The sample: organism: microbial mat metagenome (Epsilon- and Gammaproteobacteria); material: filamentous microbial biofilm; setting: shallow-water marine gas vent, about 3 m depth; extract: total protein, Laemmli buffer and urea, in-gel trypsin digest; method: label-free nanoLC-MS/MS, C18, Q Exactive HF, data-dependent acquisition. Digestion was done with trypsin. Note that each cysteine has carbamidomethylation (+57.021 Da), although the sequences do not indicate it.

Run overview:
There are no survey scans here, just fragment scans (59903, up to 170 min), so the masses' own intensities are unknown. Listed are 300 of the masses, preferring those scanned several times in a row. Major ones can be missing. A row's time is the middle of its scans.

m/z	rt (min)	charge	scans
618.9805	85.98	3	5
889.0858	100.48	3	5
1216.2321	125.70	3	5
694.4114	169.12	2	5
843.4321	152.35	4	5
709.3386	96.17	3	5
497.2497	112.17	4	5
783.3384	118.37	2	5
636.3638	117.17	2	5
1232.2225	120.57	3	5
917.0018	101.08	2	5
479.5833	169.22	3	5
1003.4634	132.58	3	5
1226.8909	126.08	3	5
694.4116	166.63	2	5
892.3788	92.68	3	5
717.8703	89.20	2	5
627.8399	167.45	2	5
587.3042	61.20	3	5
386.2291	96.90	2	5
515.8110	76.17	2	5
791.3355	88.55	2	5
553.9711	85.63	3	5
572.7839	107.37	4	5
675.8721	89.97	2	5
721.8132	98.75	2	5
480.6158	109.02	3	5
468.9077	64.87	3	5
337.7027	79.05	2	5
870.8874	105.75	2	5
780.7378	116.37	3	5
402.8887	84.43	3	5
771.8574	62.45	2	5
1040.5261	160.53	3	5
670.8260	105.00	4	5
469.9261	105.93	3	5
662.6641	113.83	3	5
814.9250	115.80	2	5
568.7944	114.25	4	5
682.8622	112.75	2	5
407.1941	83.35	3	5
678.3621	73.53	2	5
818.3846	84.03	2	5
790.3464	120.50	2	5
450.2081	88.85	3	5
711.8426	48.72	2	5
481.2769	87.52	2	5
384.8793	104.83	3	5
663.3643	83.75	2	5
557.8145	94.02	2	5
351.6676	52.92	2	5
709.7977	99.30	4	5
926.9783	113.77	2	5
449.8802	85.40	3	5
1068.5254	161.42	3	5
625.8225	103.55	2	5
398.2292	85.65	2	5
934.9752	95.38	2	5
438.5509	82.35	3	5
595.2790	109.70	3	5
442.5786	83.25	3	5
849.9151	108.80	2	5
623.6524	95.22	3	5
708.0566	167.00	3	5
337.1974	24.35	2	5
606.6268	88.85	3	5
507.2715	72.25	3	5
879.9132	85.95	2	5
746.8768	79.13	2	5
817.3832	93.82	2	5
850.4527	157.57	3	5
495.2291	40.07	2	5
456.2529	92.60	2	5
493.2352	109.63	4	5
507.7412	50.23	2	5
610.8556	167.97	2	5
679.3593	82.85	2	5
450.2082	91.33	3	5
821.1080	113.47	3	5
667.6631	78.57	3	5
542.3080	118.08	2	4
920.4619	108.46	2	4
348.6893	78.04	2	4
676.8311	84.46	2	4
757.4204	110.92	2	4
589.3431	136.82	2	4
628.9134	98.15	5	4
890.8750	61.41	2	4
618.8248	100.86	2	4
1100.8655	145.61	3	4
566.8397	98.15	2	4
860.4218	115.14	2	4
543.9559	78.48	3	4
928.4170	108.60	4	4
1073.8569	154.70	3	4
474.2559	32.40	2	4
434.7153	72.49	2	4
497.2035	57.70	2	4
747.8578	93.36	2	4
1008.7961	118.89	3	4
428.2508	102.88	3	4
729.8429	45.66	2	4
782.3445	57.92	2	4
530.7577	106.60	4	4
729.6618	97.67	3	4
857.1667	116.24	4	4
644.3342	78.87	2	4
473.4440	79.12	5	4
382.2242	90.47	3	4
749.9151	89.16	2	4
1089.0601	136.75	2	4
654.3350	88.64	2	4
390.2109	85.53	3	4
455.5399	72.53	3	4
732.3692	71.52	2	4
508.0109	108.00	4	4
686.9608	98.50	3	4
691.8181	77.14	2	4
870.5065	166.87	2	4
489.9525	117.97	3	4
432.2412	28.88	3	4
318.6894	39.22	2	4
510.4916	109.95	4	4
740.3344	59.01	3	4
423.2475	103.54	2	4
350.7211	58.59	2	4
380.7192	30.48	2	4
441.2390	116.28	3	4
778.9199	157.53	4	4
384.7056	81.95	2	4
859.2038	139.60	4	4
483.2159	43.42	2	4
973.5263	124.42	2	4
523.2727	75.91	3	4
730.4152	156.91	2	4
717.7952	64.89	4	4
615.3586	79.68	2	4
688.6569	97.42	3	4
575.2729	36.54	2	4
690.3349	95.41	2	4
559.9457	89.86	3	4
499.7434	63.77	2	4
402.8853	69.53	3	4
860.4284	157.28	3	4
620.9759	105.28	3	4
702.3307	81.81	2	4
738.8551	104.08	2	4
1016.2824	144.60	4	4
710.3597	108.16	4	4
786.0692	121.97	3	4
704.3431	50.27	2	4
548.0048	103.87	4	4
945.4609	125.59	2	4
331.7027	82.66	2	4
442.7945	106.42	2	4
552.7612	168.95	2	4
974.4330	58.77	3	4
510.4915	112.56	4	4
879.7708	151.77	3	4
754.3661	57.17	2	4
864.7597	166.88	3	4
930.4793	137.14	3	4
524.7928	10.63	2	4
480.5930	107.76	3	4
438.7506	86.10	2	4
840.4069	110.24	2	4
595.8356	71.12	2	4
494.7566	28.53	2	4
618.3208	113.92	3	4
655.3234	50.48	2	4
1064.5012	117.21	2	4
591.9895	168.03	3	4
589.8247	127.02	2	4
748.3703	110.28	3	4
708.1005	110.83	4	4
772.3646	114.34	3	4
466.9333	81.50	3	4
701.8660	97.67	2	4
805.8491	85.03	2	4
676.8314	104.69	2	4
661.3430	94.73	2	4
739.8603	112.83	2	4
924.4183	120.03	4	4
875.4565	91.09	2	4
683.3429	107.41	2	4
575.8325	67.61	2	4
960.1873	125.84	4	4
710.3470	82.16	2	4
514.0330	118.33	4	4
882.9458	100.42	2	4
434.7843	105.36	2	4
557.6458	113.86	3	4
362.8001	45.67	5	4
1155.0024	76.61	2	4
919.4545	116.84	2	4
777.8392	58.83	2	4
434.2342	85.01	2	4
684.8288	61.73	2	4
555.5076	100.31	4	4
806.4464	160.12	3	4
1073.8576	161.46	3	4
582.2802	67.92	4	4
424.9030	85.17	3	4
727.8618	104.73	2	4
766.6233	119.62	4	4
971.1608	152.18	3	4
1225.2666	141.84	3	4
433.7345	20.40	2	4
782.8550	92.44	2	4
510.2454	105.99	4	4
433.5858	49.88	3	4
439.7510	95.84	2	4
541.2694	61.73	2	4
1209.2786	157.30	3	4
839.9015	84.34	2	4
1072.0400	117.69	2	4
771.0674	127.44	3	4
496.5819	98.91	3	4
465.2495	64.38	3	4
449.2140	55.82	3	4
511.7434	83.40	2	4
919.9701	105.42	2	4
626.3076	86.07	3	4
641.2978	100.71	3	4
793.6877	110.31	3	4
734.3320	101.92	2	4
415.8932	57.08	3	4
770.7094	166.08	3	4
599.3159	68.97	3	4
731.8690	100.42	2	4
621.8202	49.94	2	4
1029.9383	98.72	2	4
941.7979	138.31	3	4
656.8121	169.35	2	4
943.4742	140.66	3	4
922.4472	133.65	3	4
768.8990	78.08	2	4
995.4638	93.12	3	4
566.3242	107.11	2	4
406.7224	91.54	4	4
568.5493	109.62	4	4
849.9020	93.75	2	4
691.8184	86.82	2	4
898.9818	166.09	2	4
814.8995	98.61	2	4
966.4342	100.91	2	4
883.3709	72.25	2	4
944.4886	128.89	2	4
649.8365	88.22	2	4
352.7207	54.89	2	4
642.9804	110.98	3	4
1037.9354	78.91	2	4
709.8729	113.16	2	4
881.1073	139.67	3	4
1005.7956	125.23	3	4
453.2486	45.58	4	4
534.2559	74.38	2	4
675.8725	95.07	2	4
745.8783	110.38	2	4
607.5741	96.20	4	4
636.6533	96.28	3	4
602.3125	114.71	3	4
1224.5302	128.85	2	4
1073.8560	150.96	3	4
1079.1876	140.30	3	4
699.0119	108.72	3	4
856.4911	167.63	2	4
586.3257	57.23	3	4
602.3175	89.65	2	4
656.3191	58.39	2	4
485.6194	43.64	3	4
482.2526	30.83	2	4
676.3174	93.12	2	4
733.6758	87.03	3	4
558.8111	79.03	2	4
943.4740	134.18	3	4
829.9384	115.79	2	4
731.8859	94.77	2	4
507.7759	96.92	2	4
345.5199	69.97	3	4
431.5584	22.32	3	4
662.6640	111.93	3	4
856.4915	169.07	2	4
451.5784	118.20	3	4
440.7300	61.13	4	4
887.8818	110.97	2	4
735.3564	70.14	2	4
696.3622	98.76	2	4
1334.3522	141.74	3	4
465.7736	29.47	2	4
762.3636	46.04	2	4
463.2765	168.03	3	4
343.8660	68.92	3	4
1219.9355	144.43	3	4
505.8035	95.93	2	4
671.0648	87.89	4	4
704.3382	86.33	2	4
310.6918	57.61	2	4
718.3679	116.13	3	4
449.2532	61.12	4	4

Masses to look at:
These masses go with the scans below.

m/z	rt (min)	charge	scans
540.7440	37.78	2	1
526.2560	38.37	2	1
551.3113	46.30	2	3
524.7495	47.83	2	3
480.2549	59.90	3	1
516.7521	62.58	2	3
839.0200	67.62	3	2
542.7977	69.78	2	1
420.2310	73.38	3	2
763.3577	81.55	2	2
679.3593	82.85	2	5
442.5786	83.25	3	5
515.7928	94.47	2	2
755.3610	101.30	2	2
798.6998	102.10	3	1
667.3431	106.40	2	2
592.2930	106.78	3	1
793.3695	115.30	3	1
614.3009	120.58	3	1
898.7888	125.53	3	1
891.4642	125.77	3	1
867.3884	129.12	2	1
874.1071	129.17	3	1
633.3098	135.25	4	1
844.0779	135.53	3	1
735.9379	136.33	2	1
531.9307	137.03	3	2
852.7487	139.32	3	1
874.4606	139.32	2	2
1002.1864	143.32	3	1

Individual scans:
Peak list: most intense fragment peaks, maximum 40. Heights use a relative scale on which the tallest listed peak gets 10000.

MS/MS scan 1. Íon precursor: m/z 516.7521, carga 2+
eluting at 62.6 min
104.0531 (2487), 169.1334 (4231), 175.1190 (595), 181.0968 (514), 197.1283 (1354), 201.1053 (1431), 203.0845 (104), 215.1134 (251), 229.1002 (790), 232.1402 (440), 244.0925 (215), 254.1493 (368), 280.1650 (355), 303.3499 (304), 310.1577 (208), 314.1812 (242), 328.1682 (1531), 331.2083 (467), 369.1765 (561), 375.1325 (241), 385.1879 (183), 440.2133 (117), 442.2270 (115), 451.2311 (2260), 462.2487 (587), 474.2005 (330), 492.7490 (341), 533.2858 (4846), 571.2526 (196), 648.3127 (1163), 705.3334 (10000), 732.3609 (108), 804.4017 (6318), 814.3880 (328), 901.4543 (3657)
Fragment ions: y1 (175.1190), y2 (232.1402), y3 (331.2083), y4 (462.2487), y5 (533.2858), y6 (648.3127), y7 (705.3334), y8 (804.4017), y9 (901.4543), y9^2 (451.2311), b2 (229.1002), b3 (328.1682), b4 (385.1879), b6 (571.2526), y2-NH3 (215.1134), y3-NH3 (314.1812), y9-H2O^2 (442.2270), b3-H2O (310.1577), a2 (201.1053), internal PV-CO (169.1334), internal PV (197.1283), internal AM (203.0845), internal GDA (244.0925), internal PVG (254.1493), internal PVGD (369.1765), internal GDAM (375.1325), internal PVGDA (440.2133), imm(M) (104.0531)
Leading candidate: MPVGDAMVGR [0.99]

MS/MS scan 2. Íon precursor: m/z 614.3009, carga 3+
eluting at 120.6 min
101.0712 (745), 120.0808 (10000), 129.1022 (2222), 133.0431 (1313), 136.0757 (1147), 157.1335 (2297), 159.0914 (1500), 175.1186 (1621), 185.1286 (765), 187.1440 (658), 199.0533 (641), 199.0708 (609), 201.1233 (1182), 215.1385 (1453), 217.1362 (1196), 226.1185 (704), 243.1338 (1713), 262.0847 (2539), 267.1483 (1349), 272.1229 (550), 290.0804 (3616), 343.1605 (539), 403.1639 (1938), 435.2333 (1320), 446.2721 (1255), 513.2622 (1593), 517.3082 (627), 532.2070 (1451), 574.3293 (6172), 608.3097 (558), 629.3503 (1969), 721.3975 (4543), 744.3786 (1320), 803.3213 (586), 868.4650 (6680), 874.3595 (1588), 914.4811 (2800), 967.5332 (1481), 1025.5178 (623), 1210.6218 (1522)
Fragment ions: y4 (446.2721), y5 (517.3082), y6 (574.3293), y7 (721.3975), y8 (868.4650), y9 (967.5332), y12 (1210.6218), b2 (290.0804), b3 (403.1639), b4 (532.2070), b7 (803.3213), b8 (874.3595), y1-H2O (129.1022), a1 (133.0431), a2 (262.0847), internal EL-CO (215.1385), internal EL (243.1338), internal VGD (272.1229), internal VGDA (343.1605), imm(F) (120.0808)
Leading candidate: CELEVGDAVFFGAGNKK [0.99]

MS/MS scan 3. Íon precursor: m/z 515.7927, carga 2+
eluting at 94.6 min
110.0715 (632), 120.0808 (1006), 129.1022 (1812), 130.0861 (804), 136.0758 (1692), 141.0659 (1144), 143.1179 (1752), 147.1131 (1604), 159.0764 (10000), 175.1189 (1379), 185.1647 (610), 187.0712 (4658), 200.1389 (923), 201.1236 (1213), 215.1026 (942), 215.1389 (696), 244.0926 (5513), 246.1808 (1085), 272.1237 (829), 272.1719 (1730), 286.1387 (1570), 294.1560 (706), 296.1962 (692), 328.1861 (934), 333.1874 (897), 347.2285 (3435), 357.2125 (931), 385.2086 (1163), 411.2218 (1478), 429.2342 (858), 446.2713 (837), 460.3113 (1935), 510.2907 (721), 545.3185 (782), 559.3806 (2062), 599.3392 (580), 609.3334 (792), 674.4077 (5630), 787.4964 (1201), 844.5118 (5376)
Fragment ions: y1 (147.1131), y2 (246.1808), y3 (347.2285), y4 (460.3113), y5 (559.3806), y6 (674.4077), y7 (787.4964), y8 (844.5118), b2 (187.0712), b3 (244.0926), y1-H2O (129.1022), y1-NH3 (130.0861), a2 (159.0764), internal TV (201.1236), internal DV (215.1026), internal IT (215.1389), internal GLD (286.1387), internal LDV (328.1861), internal GLDV (385.2086), internal DVIT (429.2342)
Leading candidate: DAGLDVITVK [0.99]

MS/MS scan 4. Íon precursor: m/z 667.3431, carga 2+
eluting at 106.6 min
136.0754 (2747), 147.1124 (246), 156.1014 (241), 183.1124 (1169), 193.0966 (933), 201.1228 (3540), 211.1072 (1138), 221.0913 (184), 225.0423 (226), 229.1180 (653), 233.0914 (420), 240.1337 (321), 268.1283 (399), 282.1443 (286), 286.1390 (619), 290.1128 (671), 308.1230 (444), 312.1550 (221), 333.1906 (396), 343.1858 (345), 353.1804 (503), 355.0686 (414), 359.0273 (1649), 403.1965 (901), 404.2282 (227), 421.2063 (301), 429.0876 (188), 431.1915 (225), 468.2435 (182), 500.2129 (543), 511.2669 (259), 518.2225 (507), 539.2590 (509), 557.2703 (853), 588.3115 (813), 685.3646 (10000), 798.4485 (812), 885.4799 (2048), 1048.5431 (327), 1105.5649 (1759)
Fragment ions: y1 (147.1124), y2 (333.1906), y3 (404.2282), y5 (588.3115), y6 (685.3646), y6^2 (343.1858), y7 (798.4485), b5-H2O (518.2225), internal GY-CO (193.0966), internal GY (221.0913), internal PPS (282.1443), internal PPSA (353.1804), internal VGYT (421.2063), internal PPSAW (539.2590), imm(Y) (136.0754)
Leading candidate: DVGYTLPPSAWK [0.90]

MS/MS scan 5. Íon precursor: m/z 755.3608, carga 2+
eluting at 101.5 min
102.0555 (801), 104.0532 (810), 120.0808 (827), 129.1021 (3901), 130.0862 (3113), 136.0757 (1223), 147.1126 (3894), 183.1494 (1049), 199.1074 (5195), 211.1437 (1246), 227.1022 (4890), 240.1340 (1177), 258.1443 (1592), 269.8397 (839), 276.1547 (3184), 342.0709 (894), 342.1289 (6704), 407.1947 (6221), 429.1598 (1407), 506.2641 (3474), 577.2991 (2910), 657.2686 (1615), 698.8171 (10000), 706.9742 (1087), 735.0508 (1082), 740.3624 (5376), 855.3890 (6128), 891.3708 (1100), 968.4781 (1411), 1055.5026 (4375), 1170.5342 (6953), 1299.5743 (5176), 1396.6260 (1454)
Fragment ions: y1 (147.1126), y2 (276.1547), y3 (407.1947), y4 (506.2641), y5 (577.2991), y6 (740.3624), y7 (855.3890), y8 (968.4781), y9 (1055.5026), y10 (1170.5342), y11 (1299.5743), y12 (1396.6260), y12^2 (698.8171), b2 (211.1437), y1-H2O (129.1021), y1-NH3 (130.0862), y2-H2O (258.1443), a2 (183.1494), internal PE-CO (199.1074), internal PE (227.1022), internal PED (342.1289), internal PEDS (429.1598), internal PEDSID (657.2686), imm(E) (102.0555), imm(M) (104.0532), imm(Y) (136.0757)
Leading candidate: IPEDSIDYAVMEK [0.99]

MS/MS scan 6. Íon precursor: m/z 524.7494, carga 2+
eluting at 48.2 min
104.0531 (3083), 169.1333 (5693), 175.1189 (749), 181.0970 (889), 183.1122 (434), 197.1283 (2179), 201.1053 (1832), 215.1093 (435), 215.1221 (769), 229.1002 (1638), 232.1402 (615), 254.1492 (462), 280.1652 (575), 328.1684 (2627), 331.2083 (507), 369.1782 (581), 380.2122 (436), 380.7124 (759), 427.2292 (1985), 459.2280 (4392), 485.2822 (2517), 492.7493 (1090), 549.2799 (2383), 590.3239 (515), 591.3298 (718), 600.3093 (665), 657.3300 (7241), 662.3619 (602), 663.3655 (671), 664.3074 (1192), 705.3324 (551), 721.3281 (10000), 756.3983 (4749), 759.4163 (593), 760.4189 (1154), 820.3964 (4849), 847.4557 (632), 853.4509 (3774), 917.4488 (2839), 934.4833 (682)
Compared with scan 1, the neutral mass is about 15.99 Da heavier. Recurring here: scan 1's b2, b3, y1, y2 and y3. Moved by the same mass: scan 1's y5 to 549.2799, y6 to 664.3074, y7 to 721.3281, y8 to 820.3964, y9 to 917.4488.
Fragment ions: y1 (175.1189), y2 (232.1402), y3 (331.2083), y5 (549.2799), y6 (664.3074), y7 (721.3281), y8 (820.3964), y9 (917.4488), y9^2 (459.2280), b2 (229.1002), b3 (328.1684), y5-CH4SO (485.2822), y6-CH4SO (600.3093), y7-CH4SO (657.3300), y8-CH4SO (756.3983), y9-CH4SO (853.4509), y9-CH4SO^2 (427.2292), a2 (201.1053), precursor-CH4SO^2 (492.7493), internal PV-CO (169.1333), internal PV (197.1283), internal PVG (254.1492), internal PVGD (369.1782), imm(M) (104.0531)
Leading candidate: MPVGDAM(ox)VGR [0.99]

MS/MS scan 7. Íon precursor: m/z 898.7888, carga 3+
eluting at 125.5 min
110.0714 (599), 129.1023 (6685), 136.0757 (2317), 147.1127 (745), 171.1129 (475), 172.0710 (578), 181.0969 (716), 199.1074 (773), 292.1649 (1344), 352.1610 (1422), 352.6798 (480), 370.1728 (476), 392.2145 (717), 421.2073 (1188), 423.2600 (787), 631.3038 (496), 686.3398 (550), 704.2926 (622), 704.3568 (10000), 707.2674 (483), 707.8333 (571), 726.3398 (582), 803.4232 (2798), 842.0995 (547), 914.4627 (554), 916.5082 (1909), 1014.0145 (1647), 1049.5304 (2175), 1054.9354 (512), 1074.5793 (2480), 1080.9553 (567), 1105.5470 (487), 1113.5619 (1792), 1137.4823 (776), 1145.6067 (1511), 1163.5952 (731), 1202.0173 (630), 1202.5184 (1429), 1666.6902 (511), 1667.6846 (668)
Fragment ions: y1 (147.1127), y4 (392.2145), y8 (704.3568), y8^2 (352.6798), y9 (803.4232), y10 (916.5082), y12 (1074.5793), y13 (1145.6067), y22^2 (1014.0145), y23^2 (1049.5304), y24^2 (1113.5619), b2 (172.0710), b4 (370.1728), y1-H2O (129.1023), y8-H2O (686.3398), b4-H2O (352.1610), internal VA (171.1129), internal PT-H2O (181.0969), internal PT (199.1074)
Leading candidate: GNPTVQATVSLSDGTVASAIVPSGASTGK plus a sodium ion in place of a proton (+21.982 Da), site not determined [0.40]

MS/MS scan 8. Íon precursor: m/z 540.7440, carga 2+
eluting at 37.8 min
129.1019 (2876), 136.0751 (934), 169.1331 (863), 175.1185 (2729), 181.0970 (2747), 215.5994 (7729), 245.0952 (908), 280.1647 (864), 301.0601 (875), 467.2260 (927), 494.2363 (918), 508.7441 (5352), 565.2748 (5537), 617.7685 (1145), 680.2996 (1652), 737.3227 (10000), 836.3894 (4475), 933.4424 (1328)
Fragment ions: y1 (175.1185), y4 (494.2363), y5 (565.2748), y6 (680.2996), y7 (737.3227), y8 (836.3894), y9 (933.4424), y9^2 (467.2260), b2 (245.0952), b2-CH4SO (181.0970), b3-CH4SO (280.1647), precursor-CH4SO^2 (508.7441)
Leading candidate: M(ox)PVGDAM(diox)VGR [0.85]

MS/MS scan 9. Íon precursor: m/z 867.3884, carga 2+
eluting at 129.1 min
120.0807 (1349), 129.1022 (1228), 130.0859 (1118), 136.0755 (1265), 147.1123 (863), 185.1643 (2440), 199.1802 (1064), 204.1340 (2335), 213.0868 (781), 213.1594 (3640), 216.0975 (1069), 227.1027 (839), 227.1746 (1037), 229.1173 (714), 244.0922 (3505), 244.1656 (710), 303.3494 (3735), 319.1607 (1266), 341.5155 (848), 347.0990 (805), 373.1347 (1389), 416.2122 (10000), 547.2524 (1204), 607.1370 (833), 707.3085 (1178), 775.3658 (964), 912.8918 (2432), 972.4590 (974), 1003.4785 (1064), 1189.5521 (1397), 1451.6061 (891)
Fragment ions: -
Leading candidate: unknown

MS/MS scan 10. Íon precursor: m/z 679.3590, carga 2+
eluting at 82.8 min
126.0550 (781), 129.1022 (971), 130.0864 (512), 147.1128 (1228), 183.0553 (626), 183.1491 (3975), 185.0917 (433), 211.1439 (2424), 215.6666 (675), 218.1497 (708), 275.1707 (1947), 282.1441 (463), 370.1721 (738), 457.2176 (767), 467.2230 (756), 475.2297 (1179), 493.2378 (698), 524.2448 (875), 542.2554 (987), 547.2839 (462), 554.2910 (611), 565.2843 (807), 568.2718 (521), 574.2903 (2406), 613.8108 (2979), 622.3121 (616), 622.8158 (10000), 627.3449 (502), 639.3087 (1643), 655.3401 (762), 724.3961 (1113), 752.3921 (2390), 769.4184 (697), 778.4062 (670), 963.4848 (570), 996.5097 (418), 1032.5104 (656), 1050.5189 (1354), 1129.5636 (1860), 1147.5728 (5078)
Fragment ions: y1 (147.1128), y2 (218.1497), y3 (275.1707), y4 (493.2378), y7 (778.4062), y9 (963.4848), y10 (1050.5189), y11 (1147.5728), y11^2 (574.2903), y12^2 (622.8158), b2 (211.1439), b8 (752.3921), y1-H2O (129.1022), y1-NH3 (130.0864), y4-H2O (475.2297), y10-H2O (1032.5104), y11-H2O (1129.5636), y11-H2O^2 (565.2843), y12-H2O^2 (613.8108), a2 (183.1491), a8 (724.3961), internal PS (185.0917), internal PPS (282.1441), internal PSGQ (370.1721), internal PPSGQ (467.2230), internal PSGQTA (542.2554), internal PPSGQT (568.2718)
Leading candidate: IPPSGQTAIW(diox)GAK [0.90]

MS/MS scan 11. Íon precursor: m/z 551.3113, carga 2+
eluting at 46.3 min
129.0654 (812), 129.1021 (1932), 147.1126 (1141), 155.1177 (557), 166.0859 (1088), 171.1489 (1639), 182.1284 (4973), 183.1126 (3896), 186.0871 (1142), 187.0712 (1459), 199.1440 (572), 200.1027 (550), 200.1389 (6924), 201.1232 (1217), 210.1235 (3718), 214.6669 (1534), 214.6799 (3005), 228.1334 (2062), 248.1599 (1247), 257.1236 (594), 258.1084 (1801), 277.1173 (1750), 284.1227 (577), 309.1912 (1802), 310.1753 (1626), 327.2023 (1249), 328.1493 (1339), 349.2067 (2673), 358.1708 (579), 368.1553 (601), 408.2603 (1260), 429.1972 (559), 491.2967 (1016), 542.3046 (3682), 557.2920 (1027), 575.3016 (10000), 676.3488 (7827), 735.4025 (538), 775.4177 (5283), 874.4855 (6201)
Fragment ions: y1 (147.1126), y2 (248.1599), y3 (349.2067), y5 (575.3016), y6 (676.3488), y7 (775.4177), y8 (874.4855), b2 (228.1334), b3 (327.2023), y1-H2O (129.1021), y5-H2O (557.2920), b2-H2O (210.1235), b3-H2O (309.1912), b3-NH3 (310.1753), b4-H2O (408.2603), b7-H2O (735.4025), a2 (200.1389), precursor-H2O^2 (542.3046), internal VV-CO (171.1489), internal VT-H2O (183.1126), internal VV (199.1440), internal VT (201.1232), internal TPE (328.1493), internal TPET (429.1972)
Leading candidate: QVVVTPETTK [0.99]

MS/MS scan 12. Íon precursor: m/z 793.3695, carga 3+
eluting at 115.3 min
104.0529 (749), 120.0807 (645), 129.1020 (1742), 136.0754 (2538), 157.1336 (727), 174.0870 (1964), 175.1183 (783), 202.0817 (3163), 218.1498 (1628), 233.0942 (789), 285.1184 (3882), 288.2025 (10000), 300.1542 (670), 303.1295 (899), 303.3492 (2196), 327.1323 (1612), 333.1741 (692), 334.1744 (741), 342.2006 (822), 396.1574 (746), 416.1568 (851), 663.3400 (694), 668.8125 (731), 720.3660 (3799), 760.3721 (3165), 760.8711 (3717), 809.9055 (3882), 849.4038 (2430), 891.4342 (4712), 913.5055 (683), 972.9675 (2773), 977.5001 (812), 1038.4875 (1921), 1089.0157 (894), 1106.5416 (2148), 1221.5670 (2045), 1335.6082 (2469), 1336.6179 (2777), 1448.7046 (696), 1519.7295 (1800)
Fragment ions: y1 (175.1183), y2 (288.2025), y5 (663.3400), y6 (720.3660), y7 (849.4038), y8 (977.5001), y9 (1106.5416), y10 (1221.5670), y11 (1335.6082), y12 (1448.7046), y13 (1519.7295), y13^2 (760.3721), y14^2 (809.9055), y15^2 (891.4342), y16^2 (972.9675), y17^2 (1038.4875), y18^2 (1089.0157), b2 (202.0817), b3 (303.1295), b3-H2O (285.1184), b4-H2O (416.1568), a2 (174.0870), internal TM (233.0942), internal YY (327.1323), internal YVA (334.1744), internal TMY (396.1574), imm(M) (104.0529), imm(Y) (136.0754), y13^2 13C (760.8711), y11 13C (1336.6179)
Leading candidate: NSTMYYVALNDEKEGPYDIR [0.99]

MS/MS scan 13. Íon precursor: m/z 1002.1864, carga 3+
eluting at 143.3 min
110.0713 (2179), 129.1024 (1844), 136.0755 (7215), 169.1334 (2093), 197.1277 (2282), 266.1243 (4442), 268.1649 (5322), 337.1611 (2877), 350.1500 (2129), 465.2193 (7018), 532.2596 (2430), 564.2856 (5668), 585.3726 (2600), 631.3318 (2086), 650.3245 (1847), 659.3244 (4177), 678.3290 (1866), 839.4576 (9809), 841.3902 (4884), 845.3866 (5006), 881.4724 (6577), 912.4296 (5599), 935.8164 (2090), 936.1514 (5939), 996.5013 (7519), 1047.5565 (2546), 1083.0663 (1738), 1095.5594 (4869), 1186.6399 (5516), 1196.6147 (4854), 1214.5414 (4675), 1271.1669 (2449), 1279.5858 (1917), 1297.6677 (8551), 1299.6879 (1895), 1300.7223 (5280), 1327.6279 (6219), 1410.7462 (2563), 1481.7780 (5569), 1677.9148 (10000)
Fragment ions: y4 (532.2596), y5 (631.3318), y7 (881.4724), y8 (996.5013), y9 (1095.5594), y10 (1196.6147), y11 (1297.6677), y12 (1410.7462), y13 (1481.7780), y15 (1677.9148), y15^2 (839.4576), y26^3 (935.8164), b3 (337.1611), b4 (465.2193), b5 (564.2856), b6 (678.3290), b7 (841.3902), b8 (912.4296), b12 (1214.5414), b13 (1327.6279), internal PV-CO (169.1334), internal PV (197.1277), internal QH (266.1243), internal GLP (268.1649), imm(H) (110.0713), imm(Y) (136.0755), y26^3 13C (936.1514)
Leading candidate: AQHQVNYASTGGLPVALTTVDHLVNWGR [0.99]

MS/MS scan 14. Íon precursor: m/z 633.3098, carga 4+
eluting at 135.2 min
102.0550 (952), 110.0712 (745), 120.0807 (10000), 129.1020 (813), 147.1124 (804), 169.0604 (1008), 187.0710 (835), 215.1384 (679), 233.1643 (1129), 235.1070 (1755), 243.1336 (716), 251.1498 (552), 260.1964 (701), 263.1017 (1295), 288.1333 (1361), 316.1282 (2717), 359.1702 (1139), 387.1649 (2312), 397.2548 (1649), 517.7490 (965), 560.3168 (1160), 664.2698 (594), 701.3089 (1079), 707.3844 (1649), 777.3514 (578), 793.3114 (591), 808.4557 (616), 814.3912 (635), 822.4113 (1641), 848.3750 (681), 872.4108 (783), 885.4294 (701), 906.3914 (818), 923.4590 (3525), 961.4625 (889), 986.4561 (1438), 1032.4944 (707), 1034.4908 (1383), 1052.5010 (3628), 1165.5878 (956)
Fragment ions: y1 (147.1124), y2 (260.1964), y3 (397.2548), y4 (560.3168), y5 (707.3844), y6 (822.4113), y7 (923.4590), y8 (1052.5010), y9 (1165.5878), b2 (187.0710), y1-H2O (129.1020), y8-H2O (1034.4908), y8-H2O^2 (517.7490), b2-H2O (169.0604), b3-H2O (316.1282), b4-H2O (387.1649), b8-H2O (872.4108), b9-H2O (986.4561), a1 (102.0550), internal IE-CO (215.1384), internal DF-CO (235.1070), internal IE (243.1336), internal HI (251.1498), internal DF (263.1017), imm(H) (110.0712), imm(F) (120.0807)
Leading candidate: EGFALDKENVDFIETDFYHIK [0.99]

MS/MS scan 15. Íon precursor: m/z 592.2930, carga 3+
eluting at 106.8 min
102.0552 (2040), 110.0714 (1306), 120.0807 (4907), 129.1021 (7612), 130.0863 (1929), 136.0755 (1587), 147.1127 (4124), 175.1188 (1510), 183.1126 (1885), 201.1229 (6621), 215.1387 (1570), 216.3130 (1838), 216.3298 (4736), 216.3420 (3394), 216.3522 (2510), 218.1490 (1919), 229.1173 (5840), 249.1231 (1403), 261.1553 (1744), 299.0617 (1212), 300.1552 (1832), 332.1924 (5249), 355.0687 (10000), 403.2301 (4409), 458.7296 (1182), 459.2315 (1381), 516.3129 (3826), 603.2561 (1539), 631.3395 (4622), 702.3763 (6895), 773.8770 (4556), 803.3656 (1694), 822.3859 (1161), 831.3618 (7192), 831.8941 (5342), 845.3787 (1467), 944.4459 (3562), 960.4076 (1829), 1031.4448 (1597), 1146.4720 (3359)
Fragment ions: y1 (147.1127), y2 (218.1490), y3 (332.1924), y4 (403.2301), y5 (516.3129), y6 (631.3395), y7 (702.3763), y14^2 (773.8770), b2 (229.1173), b3 (300.1552), b7 (831.3618), b8 (944.4459), y1-H2O (129.1021), y1-NH3 (130.0863), y15-H2O^2 (822.3859), a2 (201.1229), a7 (803.3656), imm(E) (102.0552)
Leading candidate: LDAMRDELEADLANAK [0.99]

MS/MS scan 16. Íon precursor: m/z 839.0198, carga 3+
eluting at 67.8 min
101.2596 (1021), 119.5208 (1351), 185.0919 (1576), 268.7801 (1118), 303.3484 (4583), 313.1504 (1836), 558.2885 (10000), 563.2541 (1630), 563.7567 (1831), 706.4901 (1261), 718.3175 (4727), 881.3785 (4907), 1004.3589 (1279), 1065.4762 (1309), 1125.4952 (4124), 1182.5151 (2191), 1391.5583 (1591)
Fragment ions: y5 (558.2885), y6 (718.3175), y7 (881.3785), y9 (1125.4952), y9^2 (563.2541), y10 (1182.5151), y9^2 13C (563.7567)
Leading candidate: GSTTSGCGHASAQMGPFYCPADQK [0.60]

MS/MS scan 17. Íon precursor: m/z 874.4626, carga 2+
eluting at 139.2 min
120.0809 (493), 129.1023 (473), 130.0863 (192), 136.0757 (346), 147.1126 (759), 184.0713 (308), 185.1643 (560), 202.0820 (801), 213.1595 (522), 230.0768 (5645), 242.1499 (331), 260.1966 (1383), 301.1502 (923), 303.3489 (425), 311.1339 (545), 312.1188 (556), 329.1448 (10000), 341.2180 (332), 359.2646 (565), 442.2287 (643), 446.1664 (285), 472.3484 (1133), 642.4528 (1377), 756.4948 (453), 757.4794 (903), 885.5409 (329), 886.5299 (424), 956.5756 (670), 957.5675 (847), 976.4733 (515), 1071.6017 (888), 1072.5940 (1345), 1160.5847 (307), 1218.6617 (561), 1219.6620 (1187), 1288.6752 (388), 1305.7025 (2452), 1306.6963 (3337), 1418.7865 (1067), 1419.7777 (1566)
Fragment ions: y1 (147.1126), y2 (260.1966), y3 (359.2646), y4 (472.3484), y6 (642.4528), y7 (757.4794), y8 (886.5299), y9 (957.5675), y10 (1072.5940), y11 (1219.6620), y12 (1306.6963), y13 (1419.7777), b2 (230.0768), b3 (329.1448), b4 (442.2287), y1-H2O (129.1023), y1-NH3 (130.0863), y12-H2O (1288.6752), b3-H2O (311.1339), b3-NH3 (312.1188), a2 (202.0820), a3 (301.1502), internal VI-CO (185.1643), internal VI (213.1595), imm(F) (120.0809)
Leading candidate: NDVISFDAEN(deam)GILVLK [0.85]

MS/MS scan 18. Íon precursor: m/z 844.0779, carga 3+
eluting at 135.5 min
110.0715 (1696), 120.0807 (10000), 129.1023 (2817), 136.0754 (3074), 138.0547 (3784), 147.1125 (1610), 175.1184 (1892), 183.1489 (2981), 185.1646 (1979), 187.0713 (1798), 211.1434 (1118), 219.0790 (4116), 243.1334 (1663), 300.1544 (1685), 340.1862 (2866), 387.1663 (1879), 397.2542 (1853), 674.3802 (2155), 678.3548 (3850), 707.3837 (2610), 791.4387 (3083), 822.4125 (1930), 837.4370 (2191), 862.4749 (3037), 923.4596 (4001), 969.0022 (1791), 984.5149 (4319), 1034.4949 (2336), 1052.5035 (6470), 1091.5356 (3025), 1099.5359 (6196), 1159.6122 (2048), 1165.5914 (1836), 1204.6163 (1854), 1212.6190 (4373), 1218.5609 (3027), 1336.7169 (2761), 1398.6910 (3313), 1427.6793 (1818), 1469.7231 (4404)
Same neutral mass as scan 14, at another charge and at about the same time. Shared peaks include that scan's b2, y1, y3, y5, y6, y7, y8 and y9.
Fragment ions: y1 (147.1125), y3 (397.2542), y5 (707.3837), y6 (822.4125), y7 (923.4596), y8 (1052.5035), y9 (1165.5914), y11 (1427.6793), b2 (187.0713), b11 (1218.5609), y1-H2O (129.1023), y8-H2O (1034.4949), b4-H2O (387.1663), internal ALD (300.1544), imm(H) (110.0715), imm(F) (120.0807), imm(Y) (136.0754)
Leading candidate: EGFALDKENVDFIETDFYHIK [0.99]

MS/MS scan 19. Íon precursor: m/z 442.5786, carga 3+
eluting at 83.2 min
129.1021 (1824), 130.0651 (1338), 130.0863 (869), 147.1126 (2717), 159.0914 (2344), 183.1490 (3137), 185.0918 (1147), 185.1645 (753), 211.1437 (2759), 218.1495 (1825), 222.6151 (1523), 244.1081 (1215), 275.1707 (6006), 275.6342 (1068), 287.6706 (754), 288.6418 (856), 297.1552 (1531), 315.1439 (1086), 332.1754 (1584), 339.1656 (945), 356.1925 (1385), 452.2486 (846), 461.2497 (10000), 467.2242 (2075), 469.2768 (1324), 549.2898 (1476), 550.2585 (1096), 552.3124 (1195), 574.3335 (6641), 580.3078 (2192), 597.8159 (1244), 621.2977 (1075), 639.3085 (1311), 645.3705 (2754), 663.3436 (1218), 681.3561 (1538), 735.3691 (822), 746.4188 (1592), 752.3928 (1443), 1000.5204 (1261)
Relative to scan 10, the neutral mass is about 31.99 Da lighter. The peaks in common include scan 10's b2, b8, y1, y2 and y3. Moved by the same mass: scan 10's y4 to 461.2497, y7 to 746.4188.
Fragment ions: y1 (147.1126), y2 (218.1495), y3 (275.1707), y4 (461.2497), y5 (574.3335), y5^2 (287.6706), y6 (645.3705), y7 (746.4188), b2 (211.1437), b5 (452.2486), b6 (580.3078), b7 (681.3561), b8 (752.3928), y1-H2O (129.1021), y1-NH3 (130.0863), y4-NH3^2 (222.6151), y10-H2O (1000.5204), y11-H2O^2 (549.2898), y12-H2O^2 (597.8159), b7-H2O (663.3436), b8-NH3 (735.3691), a2 (183.1490), a6 (552.3124), internal PS (185.0918), internal WG (244.1081), internal WGA (315.1439), internal PPSG (339.1656), internal PPSGQ (467.2242), imm(W) (159.0914)
Leading candidate: IPPSGQTAIWGAK [0.99]

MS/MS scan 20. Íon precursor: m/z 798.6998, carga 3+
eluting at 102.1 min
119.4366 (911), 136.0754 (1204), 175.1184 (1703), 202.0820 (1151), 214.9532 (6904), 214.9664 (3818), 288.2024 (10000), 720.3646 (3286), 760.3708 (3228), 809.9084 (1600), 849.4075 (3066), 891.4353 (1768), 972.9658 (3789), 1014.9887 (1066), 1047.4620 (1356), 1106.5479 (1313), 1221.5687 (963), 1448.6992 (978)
Relative to scan 12, the neutral mass is about 15.99 Da heavier. Shared peaks include that scan's y7, y9, y10, y12, y13^2, y14^2, y15^2 and y16^2.
Fragment ions: y1 (175.1184), y2 (288.2024), y6 (720.3646), y7 (849.4075), y9 (1106.5479), y10 (1221.5687), y12 (1448.6992), y13^2 (760.3708), y14^2 (809.9084), y15^2 (891.4353), y16^2 (972.9658), b2 (202.0820), imm(Y) (136.0754)
Leading candidate: NSTM(ox)YYVALNDEKEGPYDIR [0.99]

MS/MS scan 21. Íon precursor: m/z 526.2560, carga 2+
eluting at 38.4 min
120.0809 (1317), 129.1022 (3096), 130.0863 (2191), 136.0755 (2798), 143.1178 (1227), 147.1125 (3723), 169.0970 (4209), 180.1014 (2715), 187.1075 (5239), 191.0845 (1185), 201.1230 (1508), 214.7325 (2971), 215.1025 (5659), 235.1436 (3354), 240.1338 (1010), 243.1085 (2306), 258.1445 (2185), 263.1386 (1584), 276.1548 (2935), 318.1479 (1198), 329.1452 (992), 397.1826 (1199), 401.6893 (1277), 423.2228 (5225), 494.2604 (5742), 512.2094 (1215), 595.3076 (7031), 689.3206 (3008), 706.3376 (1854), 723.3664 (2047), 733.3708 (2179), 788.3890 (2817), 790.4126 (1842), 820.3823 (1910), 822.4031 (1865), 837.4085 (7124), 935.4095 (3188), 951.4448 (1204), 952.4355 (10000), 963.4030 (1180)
Fragment ions: y1 (147.1125), y2 (276.1548), y3 (423.2228), y4 (494.2604), y5 (595.3076), y6 (723.3664), y7 (837.4085), y8 (952.4355), b2 (215.1025), b3 (329.1452), y1-H2O (129.1022), y1-NH3 (130.0863), y2-H2O (258.1445), y6-NH3 (706.3376), y7-NH3 (820.3823), y8-NH3 (935.4095), a2 (187.1075), internal NQ (243.1085), imm(F) (120.0809)
Leading candidate: VDNQTAFEK [0.99]

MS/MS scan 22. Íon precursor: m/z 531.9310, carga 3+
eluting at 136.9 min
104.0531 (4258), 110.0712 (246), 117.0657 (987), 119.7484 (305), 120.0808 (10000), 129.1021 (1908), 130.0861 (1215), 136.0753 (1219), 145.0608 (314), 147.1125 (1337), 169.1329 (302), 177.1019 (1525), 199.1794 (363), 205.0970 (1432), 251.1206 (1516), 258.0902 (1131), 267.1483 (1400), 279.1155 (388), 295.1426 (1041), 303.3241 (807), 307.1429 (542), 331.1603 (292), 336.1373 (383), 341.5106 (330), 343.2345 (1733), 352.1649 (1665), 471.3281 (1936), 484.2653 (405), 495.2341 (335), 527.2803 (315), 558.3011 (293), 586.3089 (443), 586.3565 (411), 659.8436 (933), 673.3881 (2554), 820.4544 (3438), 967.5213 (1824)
Fragment ions: y1 (147.1125), y3 (343.2345), y4 (471.3281), y5 (586.3565), y6 (673.3881), y7 (820.4544), y8 (967.5213), y8^2 (484.2653), y10^2 (586.3089), y11^2 (659.8436), b2 (145.0608), y1-H2O (129.1021), y1-NH3 (130.0861), b3-H2O (258.0902), a2 (117.0657), internal FG-CO (177.1019), internal FG (205.0970), internal MF-CO (251.1206), internal FF-CO (267.1483), internal MF (279.1155), internal FF (295.1426), internal SDK (331.1603), internal MFG (336.1373), internal FGF (352.1649), imm(M) (104.0531), imm(F) (120.0808)
Leading candidate: GSMFGFFFSDKPVK [0.99]

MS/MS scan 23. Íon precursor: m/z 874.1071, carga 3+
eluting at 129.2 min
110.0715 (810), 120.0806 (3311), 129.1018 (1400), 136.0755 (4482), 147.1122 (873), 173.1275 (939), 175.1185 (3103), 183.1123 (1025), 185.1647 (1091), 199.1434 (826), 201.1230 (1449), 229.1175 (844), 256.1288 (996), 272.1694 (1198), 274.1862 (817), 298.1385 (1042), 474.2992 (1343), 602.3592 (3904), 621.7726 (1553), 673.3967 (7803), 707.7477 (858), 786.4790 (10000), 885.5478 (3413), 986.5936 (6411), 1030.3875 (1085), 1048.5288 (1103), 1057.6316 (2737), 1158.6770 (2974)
Fragment ions: y1 (175.1185), y2 (274.1862), y4 (474.2992), y5 (602.3592), y6 (673.3967), y7 (786.4790), y8 (885.5478), y9 (986.5936), y10 (1057.6316), y11 (1158.6770), b2 (229.1175), b3-H2O (298.1385), a2 (201.1230)
Leading candidate: EVSSQTNDVAGDGTTTATVLAQSIVR [0.90]

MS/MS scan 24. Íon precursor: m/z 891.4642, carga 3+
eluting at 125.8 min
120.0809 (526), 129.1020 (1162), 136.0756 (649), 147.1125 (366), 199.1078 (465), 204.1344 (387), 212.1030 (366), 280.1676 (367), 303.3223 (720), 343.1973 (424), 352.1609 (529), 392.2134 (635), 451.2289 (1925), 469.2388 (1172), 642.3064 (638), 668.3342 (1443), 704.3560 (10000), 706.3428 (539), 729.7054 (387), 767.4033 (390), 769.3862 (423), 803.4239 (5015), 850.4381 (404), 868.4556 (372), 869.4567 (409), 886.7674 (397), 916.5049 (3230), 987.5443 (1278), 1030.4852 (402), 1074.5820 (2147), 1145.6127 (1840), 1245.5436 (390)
Fragment ions: y1 (147.1125), y2 (204.1344), y4 (392.2134), y8 (704.3560), y9 (803.4239), y10 (916.5049), y11 (987.5443), y12 (1074.5820), y13 (1145.6127), b5 (469.2388), b7 (668.3342), b8 (769.3862), b9 (868.4556), y1-H2O (129.1020), b4-H2O (352.1609), b5-H2O (451.2289), b9-H2O (850.4381), internal PT (199.1078), internal NP (212.1030), internal ASAI (343.1973), b9 13C (869.4567)
Leading candidate: GNPTVQATVSLSDGTVASAIVPSGASTGK [0.90]

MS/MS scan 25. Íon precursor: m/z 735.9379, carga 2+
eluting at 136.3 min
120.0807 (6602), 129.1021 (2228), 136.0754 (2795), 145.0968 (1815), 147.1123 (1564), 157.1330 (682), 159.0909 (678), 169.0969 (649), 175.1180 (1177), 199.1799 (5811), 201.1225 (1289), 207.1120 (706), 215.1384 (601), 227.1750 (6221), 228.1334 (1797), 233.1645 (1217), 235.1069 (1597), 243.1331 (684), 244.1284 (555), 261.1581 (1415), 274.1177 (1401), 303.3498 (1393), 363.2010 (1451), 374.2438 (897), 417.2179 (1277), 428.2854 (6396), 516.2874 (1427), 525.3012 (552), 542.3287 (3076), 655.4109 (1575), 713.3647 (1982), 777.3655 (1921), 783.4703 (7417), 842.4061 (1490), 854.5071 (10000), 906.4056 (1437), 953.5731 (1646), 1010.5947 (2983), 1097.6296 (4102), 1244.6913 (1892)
Fragment ions: y1 (147.1123), y4 (428.2854), y5 (542.3287), y6 (655.4109), y8 (783.4703), y9 (854.5071), y10 (953.5731), y11 (1010.5947), y12 (1097.6296), y13 (1244.6913), b2 (227.1750), b3 (374.2438), y1-H2O (129.1021), y5-NH3 (525.3012), a2 (199.1799), internal PA (169.0969), internal FS-CO (207.1120), internal IN (228.1334), internal LF-CO (233.1645), internal FS (235.1069), internal SGV (244.1284), internal LF (261.1581), imm(F) (120.0807)
Leading candidate: LLFSGVAGAINPALK [0.99]

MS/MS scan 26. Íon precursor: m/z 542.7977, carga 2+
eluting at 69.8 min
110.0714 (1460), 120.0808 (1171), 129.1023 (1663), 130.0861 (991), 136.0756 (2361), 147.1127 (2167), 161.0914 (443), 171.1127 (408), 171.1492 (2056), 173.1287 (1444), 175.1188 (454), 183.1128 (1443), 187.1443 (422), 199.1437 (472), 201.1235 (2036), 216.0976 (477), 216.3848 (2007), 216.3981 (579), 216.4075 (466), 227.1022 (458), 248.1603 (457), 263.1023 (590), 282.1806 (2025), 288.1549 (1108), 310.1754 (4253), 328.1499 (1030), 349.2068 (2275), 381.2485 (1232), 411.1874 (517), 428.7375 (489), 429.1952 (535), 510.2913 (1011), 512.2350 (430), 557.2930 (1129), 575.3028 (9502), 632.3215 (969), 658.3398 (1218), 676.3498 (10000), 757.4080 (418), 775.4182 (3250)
Compared with scan 11, the neutral mass is about 17.03 Da lighter. The peaks in common include that scan's y1, y2, y3, y5, y6 and y7. Shifted by that mass: that scan's b3 to 310.1754.
Fragment ions: y1 (147.1127), y2 (248.1603), y3 (349.2068), y5 (575.3028), y5^2 (288.1549), y6 (676.3498), y7 (775.4182), b3 (310.1754), b5 (510.2913), y1-H2O (129.1023), y1-NH3 (130.0861), y5-H2O (557.2930), y6-H2O (658.3398), y7-H2O (757.4080), y8-H2O^2 (428.7375), a2 (183.1128), a3 (282.1806), internal VV-CO (171.1492), internal VT-CO (173.1287), internal VV (199.1437), internal VT (201.1235), internal PE (227.1022), internal TPE (328.1499), internal TPET (429.1952)
Leading candidate: (pyro)-QVVVTPETTK [0.99]

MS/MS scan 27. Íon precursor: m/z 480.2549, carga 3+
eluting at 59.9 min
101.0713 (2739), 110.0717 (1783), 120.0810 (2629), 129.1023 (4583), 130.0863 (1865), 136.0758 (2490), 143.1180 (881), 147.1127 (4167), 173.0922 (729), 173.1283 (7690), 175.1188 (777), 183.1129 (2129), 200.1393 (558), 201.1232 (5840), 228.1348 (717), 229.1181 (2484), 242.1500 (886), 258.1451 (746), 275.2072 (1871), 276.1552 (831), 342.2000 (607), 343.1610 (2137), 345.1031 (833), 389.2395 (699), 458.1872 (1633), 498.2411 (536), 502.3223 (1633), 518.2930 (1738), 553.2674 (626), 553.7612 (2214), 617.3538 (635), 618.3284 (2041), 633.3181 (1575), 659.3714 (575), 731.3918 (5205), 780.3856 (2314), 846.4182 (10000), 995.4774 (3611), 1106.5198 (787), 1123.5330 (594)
Fragment ions: y1 (147.1127), y2 (275.2072), y4 (518.2930), y5 (633.3181), y6 (780.3856), y8 (995.4774), y8^2 (498.2411), y9 (1123.5330), b2 (201.1232), y1-H2O (129.1023), y1-NH3 (130.0863), y9-H2O^2 (553.2674), y9-NH3^2 (553.7612), b2-H2O (183.1129), a2 (173.1283), internal LQ (242.1500), internal EK (258.1451), imm(Q) (101.0713), imm(F) (120.0810)
Leading candidate: ISLQSQFDNEKK via the M+2 peak [0.99]

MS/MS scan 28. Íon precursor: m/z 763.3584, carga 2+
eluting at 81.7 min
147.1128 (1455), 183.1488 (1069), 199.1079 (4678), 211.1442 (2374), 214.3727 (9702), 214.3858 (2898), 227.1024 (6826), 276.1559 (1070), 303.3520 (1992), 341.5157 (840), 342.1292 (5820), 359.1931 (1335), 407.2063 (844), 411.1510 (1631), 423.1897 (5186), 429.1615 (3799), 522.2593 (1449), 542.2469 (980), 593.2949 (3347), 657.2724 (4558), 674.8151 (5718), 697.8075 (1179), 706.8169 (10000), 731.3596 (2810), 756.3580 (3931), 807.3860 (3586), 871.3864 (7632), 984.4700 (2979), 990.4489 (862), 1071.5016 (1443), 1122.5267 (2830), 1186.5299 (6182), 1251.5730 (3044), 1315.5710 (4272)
Against scan 5, the neutral mass is about 16.00 Da heavier. Shared peaks include scan 5's b2, y1 and y2. Moved by the same mass: that scan's y3 to 423.1897, y4 to 522.2593, y5 to 593.2949, y6 to 756.3580, y7 to 871.3864.
Fragment ions: y1 (147.1128), y2 (276.1559), y3 (423.1897), y4 (522.2593), y5 (593.2949), y6 (756.3580), y7 (871.3864), y8 (984.4700), y9 (1071.5016), y10 (1186.5299), y11 (1315.5710), y12^2 (706.8169), b2 (211.1442), b5 (542.2469), y3-CH4SO (359.1931), y7-CH4SO (807.3860), y10-CH4SO (1122.5267), y11-CH4SO (1251.5730), y12-CH4SO^2 (674.8151), y12-H2O^2 (697.8075), a2 (183.1488), precursor-CH4SO^2 (731.3596), internal PE-CO (199.1079), internal PE (227.1024), internal PED (342.1292), internal PEDS (429.1615), internal PEDSID (657.2724)
Leading candidate: IPEDSIDYAVM(ox)EK [0.99]

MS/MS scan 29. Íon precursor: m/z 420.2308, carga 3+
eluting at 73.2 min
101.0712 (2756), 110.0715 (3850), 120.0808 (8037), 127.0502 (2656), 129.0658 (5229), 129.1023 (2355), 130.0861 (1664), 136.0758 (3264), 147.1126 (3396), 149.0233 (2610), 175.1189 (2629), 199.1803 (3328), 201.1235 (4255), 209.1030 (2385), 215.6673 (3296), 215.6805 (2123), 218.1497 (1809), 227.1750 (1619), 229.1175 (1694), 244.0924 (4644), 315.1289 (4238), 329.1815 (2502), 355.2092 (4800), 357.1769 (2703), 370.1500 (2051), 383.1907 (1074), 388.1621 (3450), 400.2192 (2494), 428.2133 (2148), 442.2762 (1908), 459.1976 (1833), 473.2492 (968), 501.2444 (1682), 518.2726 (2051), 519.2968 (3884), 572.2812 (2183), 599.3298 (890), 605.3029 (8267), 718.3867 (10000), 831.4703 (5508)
Fragment ions: y1 (147.1126), y2 (218.1497), y3 (355.2092), y4 (518.2726), y5 (605.3029), y6 (718.3867), y7 (831.4703), b2 (129.0658), b4 (315.1289), b5 (428.2133), y1-H2O (129.1023), y1-NH3 (130.0861), y2-NH3 (201.1235), y4-NH3 (501.2444), a2 (101.0712), a5 (400.2192), internal II-CO (199.1803), internal HA (209.1030), internal II (227.1750), internal DI (229.1175), internal GAD (244.0924), internal GADI (357.1769), internal SYH-H2O (370.1500), internal SYH (388.1621), internal SYHA (459.1976), imm(H) (110.0715), imm(Y) (136.0758)
Leading candidate: AGADIIISYHAK [0.99]

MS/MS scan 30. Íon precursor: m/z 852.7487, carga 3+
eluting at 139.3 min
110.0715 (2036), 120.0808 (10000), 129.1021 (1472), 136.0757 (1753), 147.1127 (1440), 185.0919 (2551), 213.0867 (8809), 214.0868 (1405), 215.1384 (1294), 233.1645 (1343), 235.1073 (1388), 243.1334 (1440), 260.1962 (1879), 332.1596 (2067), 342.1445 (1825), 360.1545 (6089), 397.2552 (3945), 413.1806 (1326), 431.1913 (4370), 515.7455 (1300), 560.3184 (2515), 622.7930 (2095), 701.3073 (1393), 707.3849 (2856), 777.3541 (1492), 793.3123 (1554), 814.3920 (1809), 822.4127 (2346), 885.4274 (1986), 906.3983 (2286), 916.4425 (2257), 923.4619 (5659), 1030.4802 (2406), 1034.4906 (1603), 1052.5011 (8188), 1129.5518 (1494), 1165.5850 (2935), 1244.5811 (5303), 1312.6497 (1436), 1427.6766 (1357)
Compared with scan 18, this peptide measures about 26.01 Da heavier. Recurring here: scan 18's y1, y3, y5, y6, y7, y8, y9 and y11. Moved by the same mass: scan 18's b2 to 213.0867, b11 to 1244.5811.
Fragment ions: y1 (147.1127), y2 (260.1962), y3 (397.2552), y4 (560.3184), y5 (707.3849), y6 (822.4127), y7 (923.4619), y8 (1052.5011), y9 (1165.5850), y10 (1312.6497), y11 (1427.6766), y14^2 (885.4274), b2 (213.0867), b3 (360.1545), b4 (431.1913), b8 (916.4425), b9 (1030.4802), b9^2 (515.7455), b10 (1129.5518), b11 (1244.5811), b11^2 (622.7930), y1-H2O (129.1021), y8-H2O (1034.4906), b3-H2O (342.1445), b4-H2O (413.1806), a2 (185.0919), a3 (332.1596), internal IE-CO (215.1384), internal IE (243.1334), imm(H) (110.0715), imm(F) (120.0808), imm(Y) (136.0757)
Leading candidate: (+26)-EGFALDKENVDFIETDFYHIK [0.90]

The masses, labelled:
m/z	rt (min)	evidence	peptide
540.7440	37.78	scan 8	M(ox)PVGDAM(diox)VGR
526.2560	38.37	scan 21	VDNQTAFEK
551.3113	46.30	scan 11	QVVVTPETTK
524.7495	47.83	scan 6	MPVGDAM(ox)VGR
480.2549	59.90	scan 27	ISLQSQFDNEKK via the M+2 peak
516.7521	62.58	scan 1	MPVGDAMVGR
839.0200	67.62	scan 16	GSTTSGCGHASAQMGPFYCPADQK (uncertain)
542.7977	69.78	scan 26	(pyro)-QVVVTPETTK
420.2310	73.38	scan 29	AGADIIISYHAK
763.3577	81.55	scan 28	IPEDSIDYAVM(ox)EK
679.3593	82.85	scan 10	IPPSGQTAIW(diox)GAK
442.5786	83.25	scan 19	IPPSGQTAIWGAK
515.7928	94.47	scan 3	DAGLDVITVK
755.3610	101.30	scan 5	IPEDSIDYAVMEK
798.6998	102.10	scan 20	NSTM(ox)YYVALNDEKEGPYDIR
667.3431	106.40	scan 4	DVGYTLPPSAWK
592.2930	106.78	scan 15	LDAMRDELEADLANAK
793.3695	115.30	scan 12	NSTMYYVALNDEKEGPYDIR
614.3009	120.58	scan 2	CELEVGDAVFFGAGNKK
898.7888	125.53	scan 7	GNPTVQATVSLSDGTVASAIVPSGASTGK with a sodium ion in place of a proton (+21.982 Da) (unlocalised) (only a guess)
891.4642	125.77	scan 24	GNPTVQATVSLSDGTVASAIVPSGASTGK
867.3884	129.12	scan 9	unknown
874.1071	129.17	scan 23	EVSSQTNDVAGDGTTTATVLAQSIVR
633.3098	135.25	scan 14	EGFALDKENVDFIETDFYHIK
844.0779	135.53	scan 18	EGFALDKENVDFIETDFYHIK
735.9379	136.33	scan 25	LLFSGVAGAINPALK
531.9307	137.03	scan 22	GSMFGFFFSDKPVK
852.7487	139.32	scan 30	(+26)-EGFALDKENVDFIETDFYHIK
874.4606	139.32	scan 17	NDVISFDAEN(deam)GILVLK
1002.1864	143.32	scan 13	AQHQVNYASTGGLPVALTTVDHLVNWGR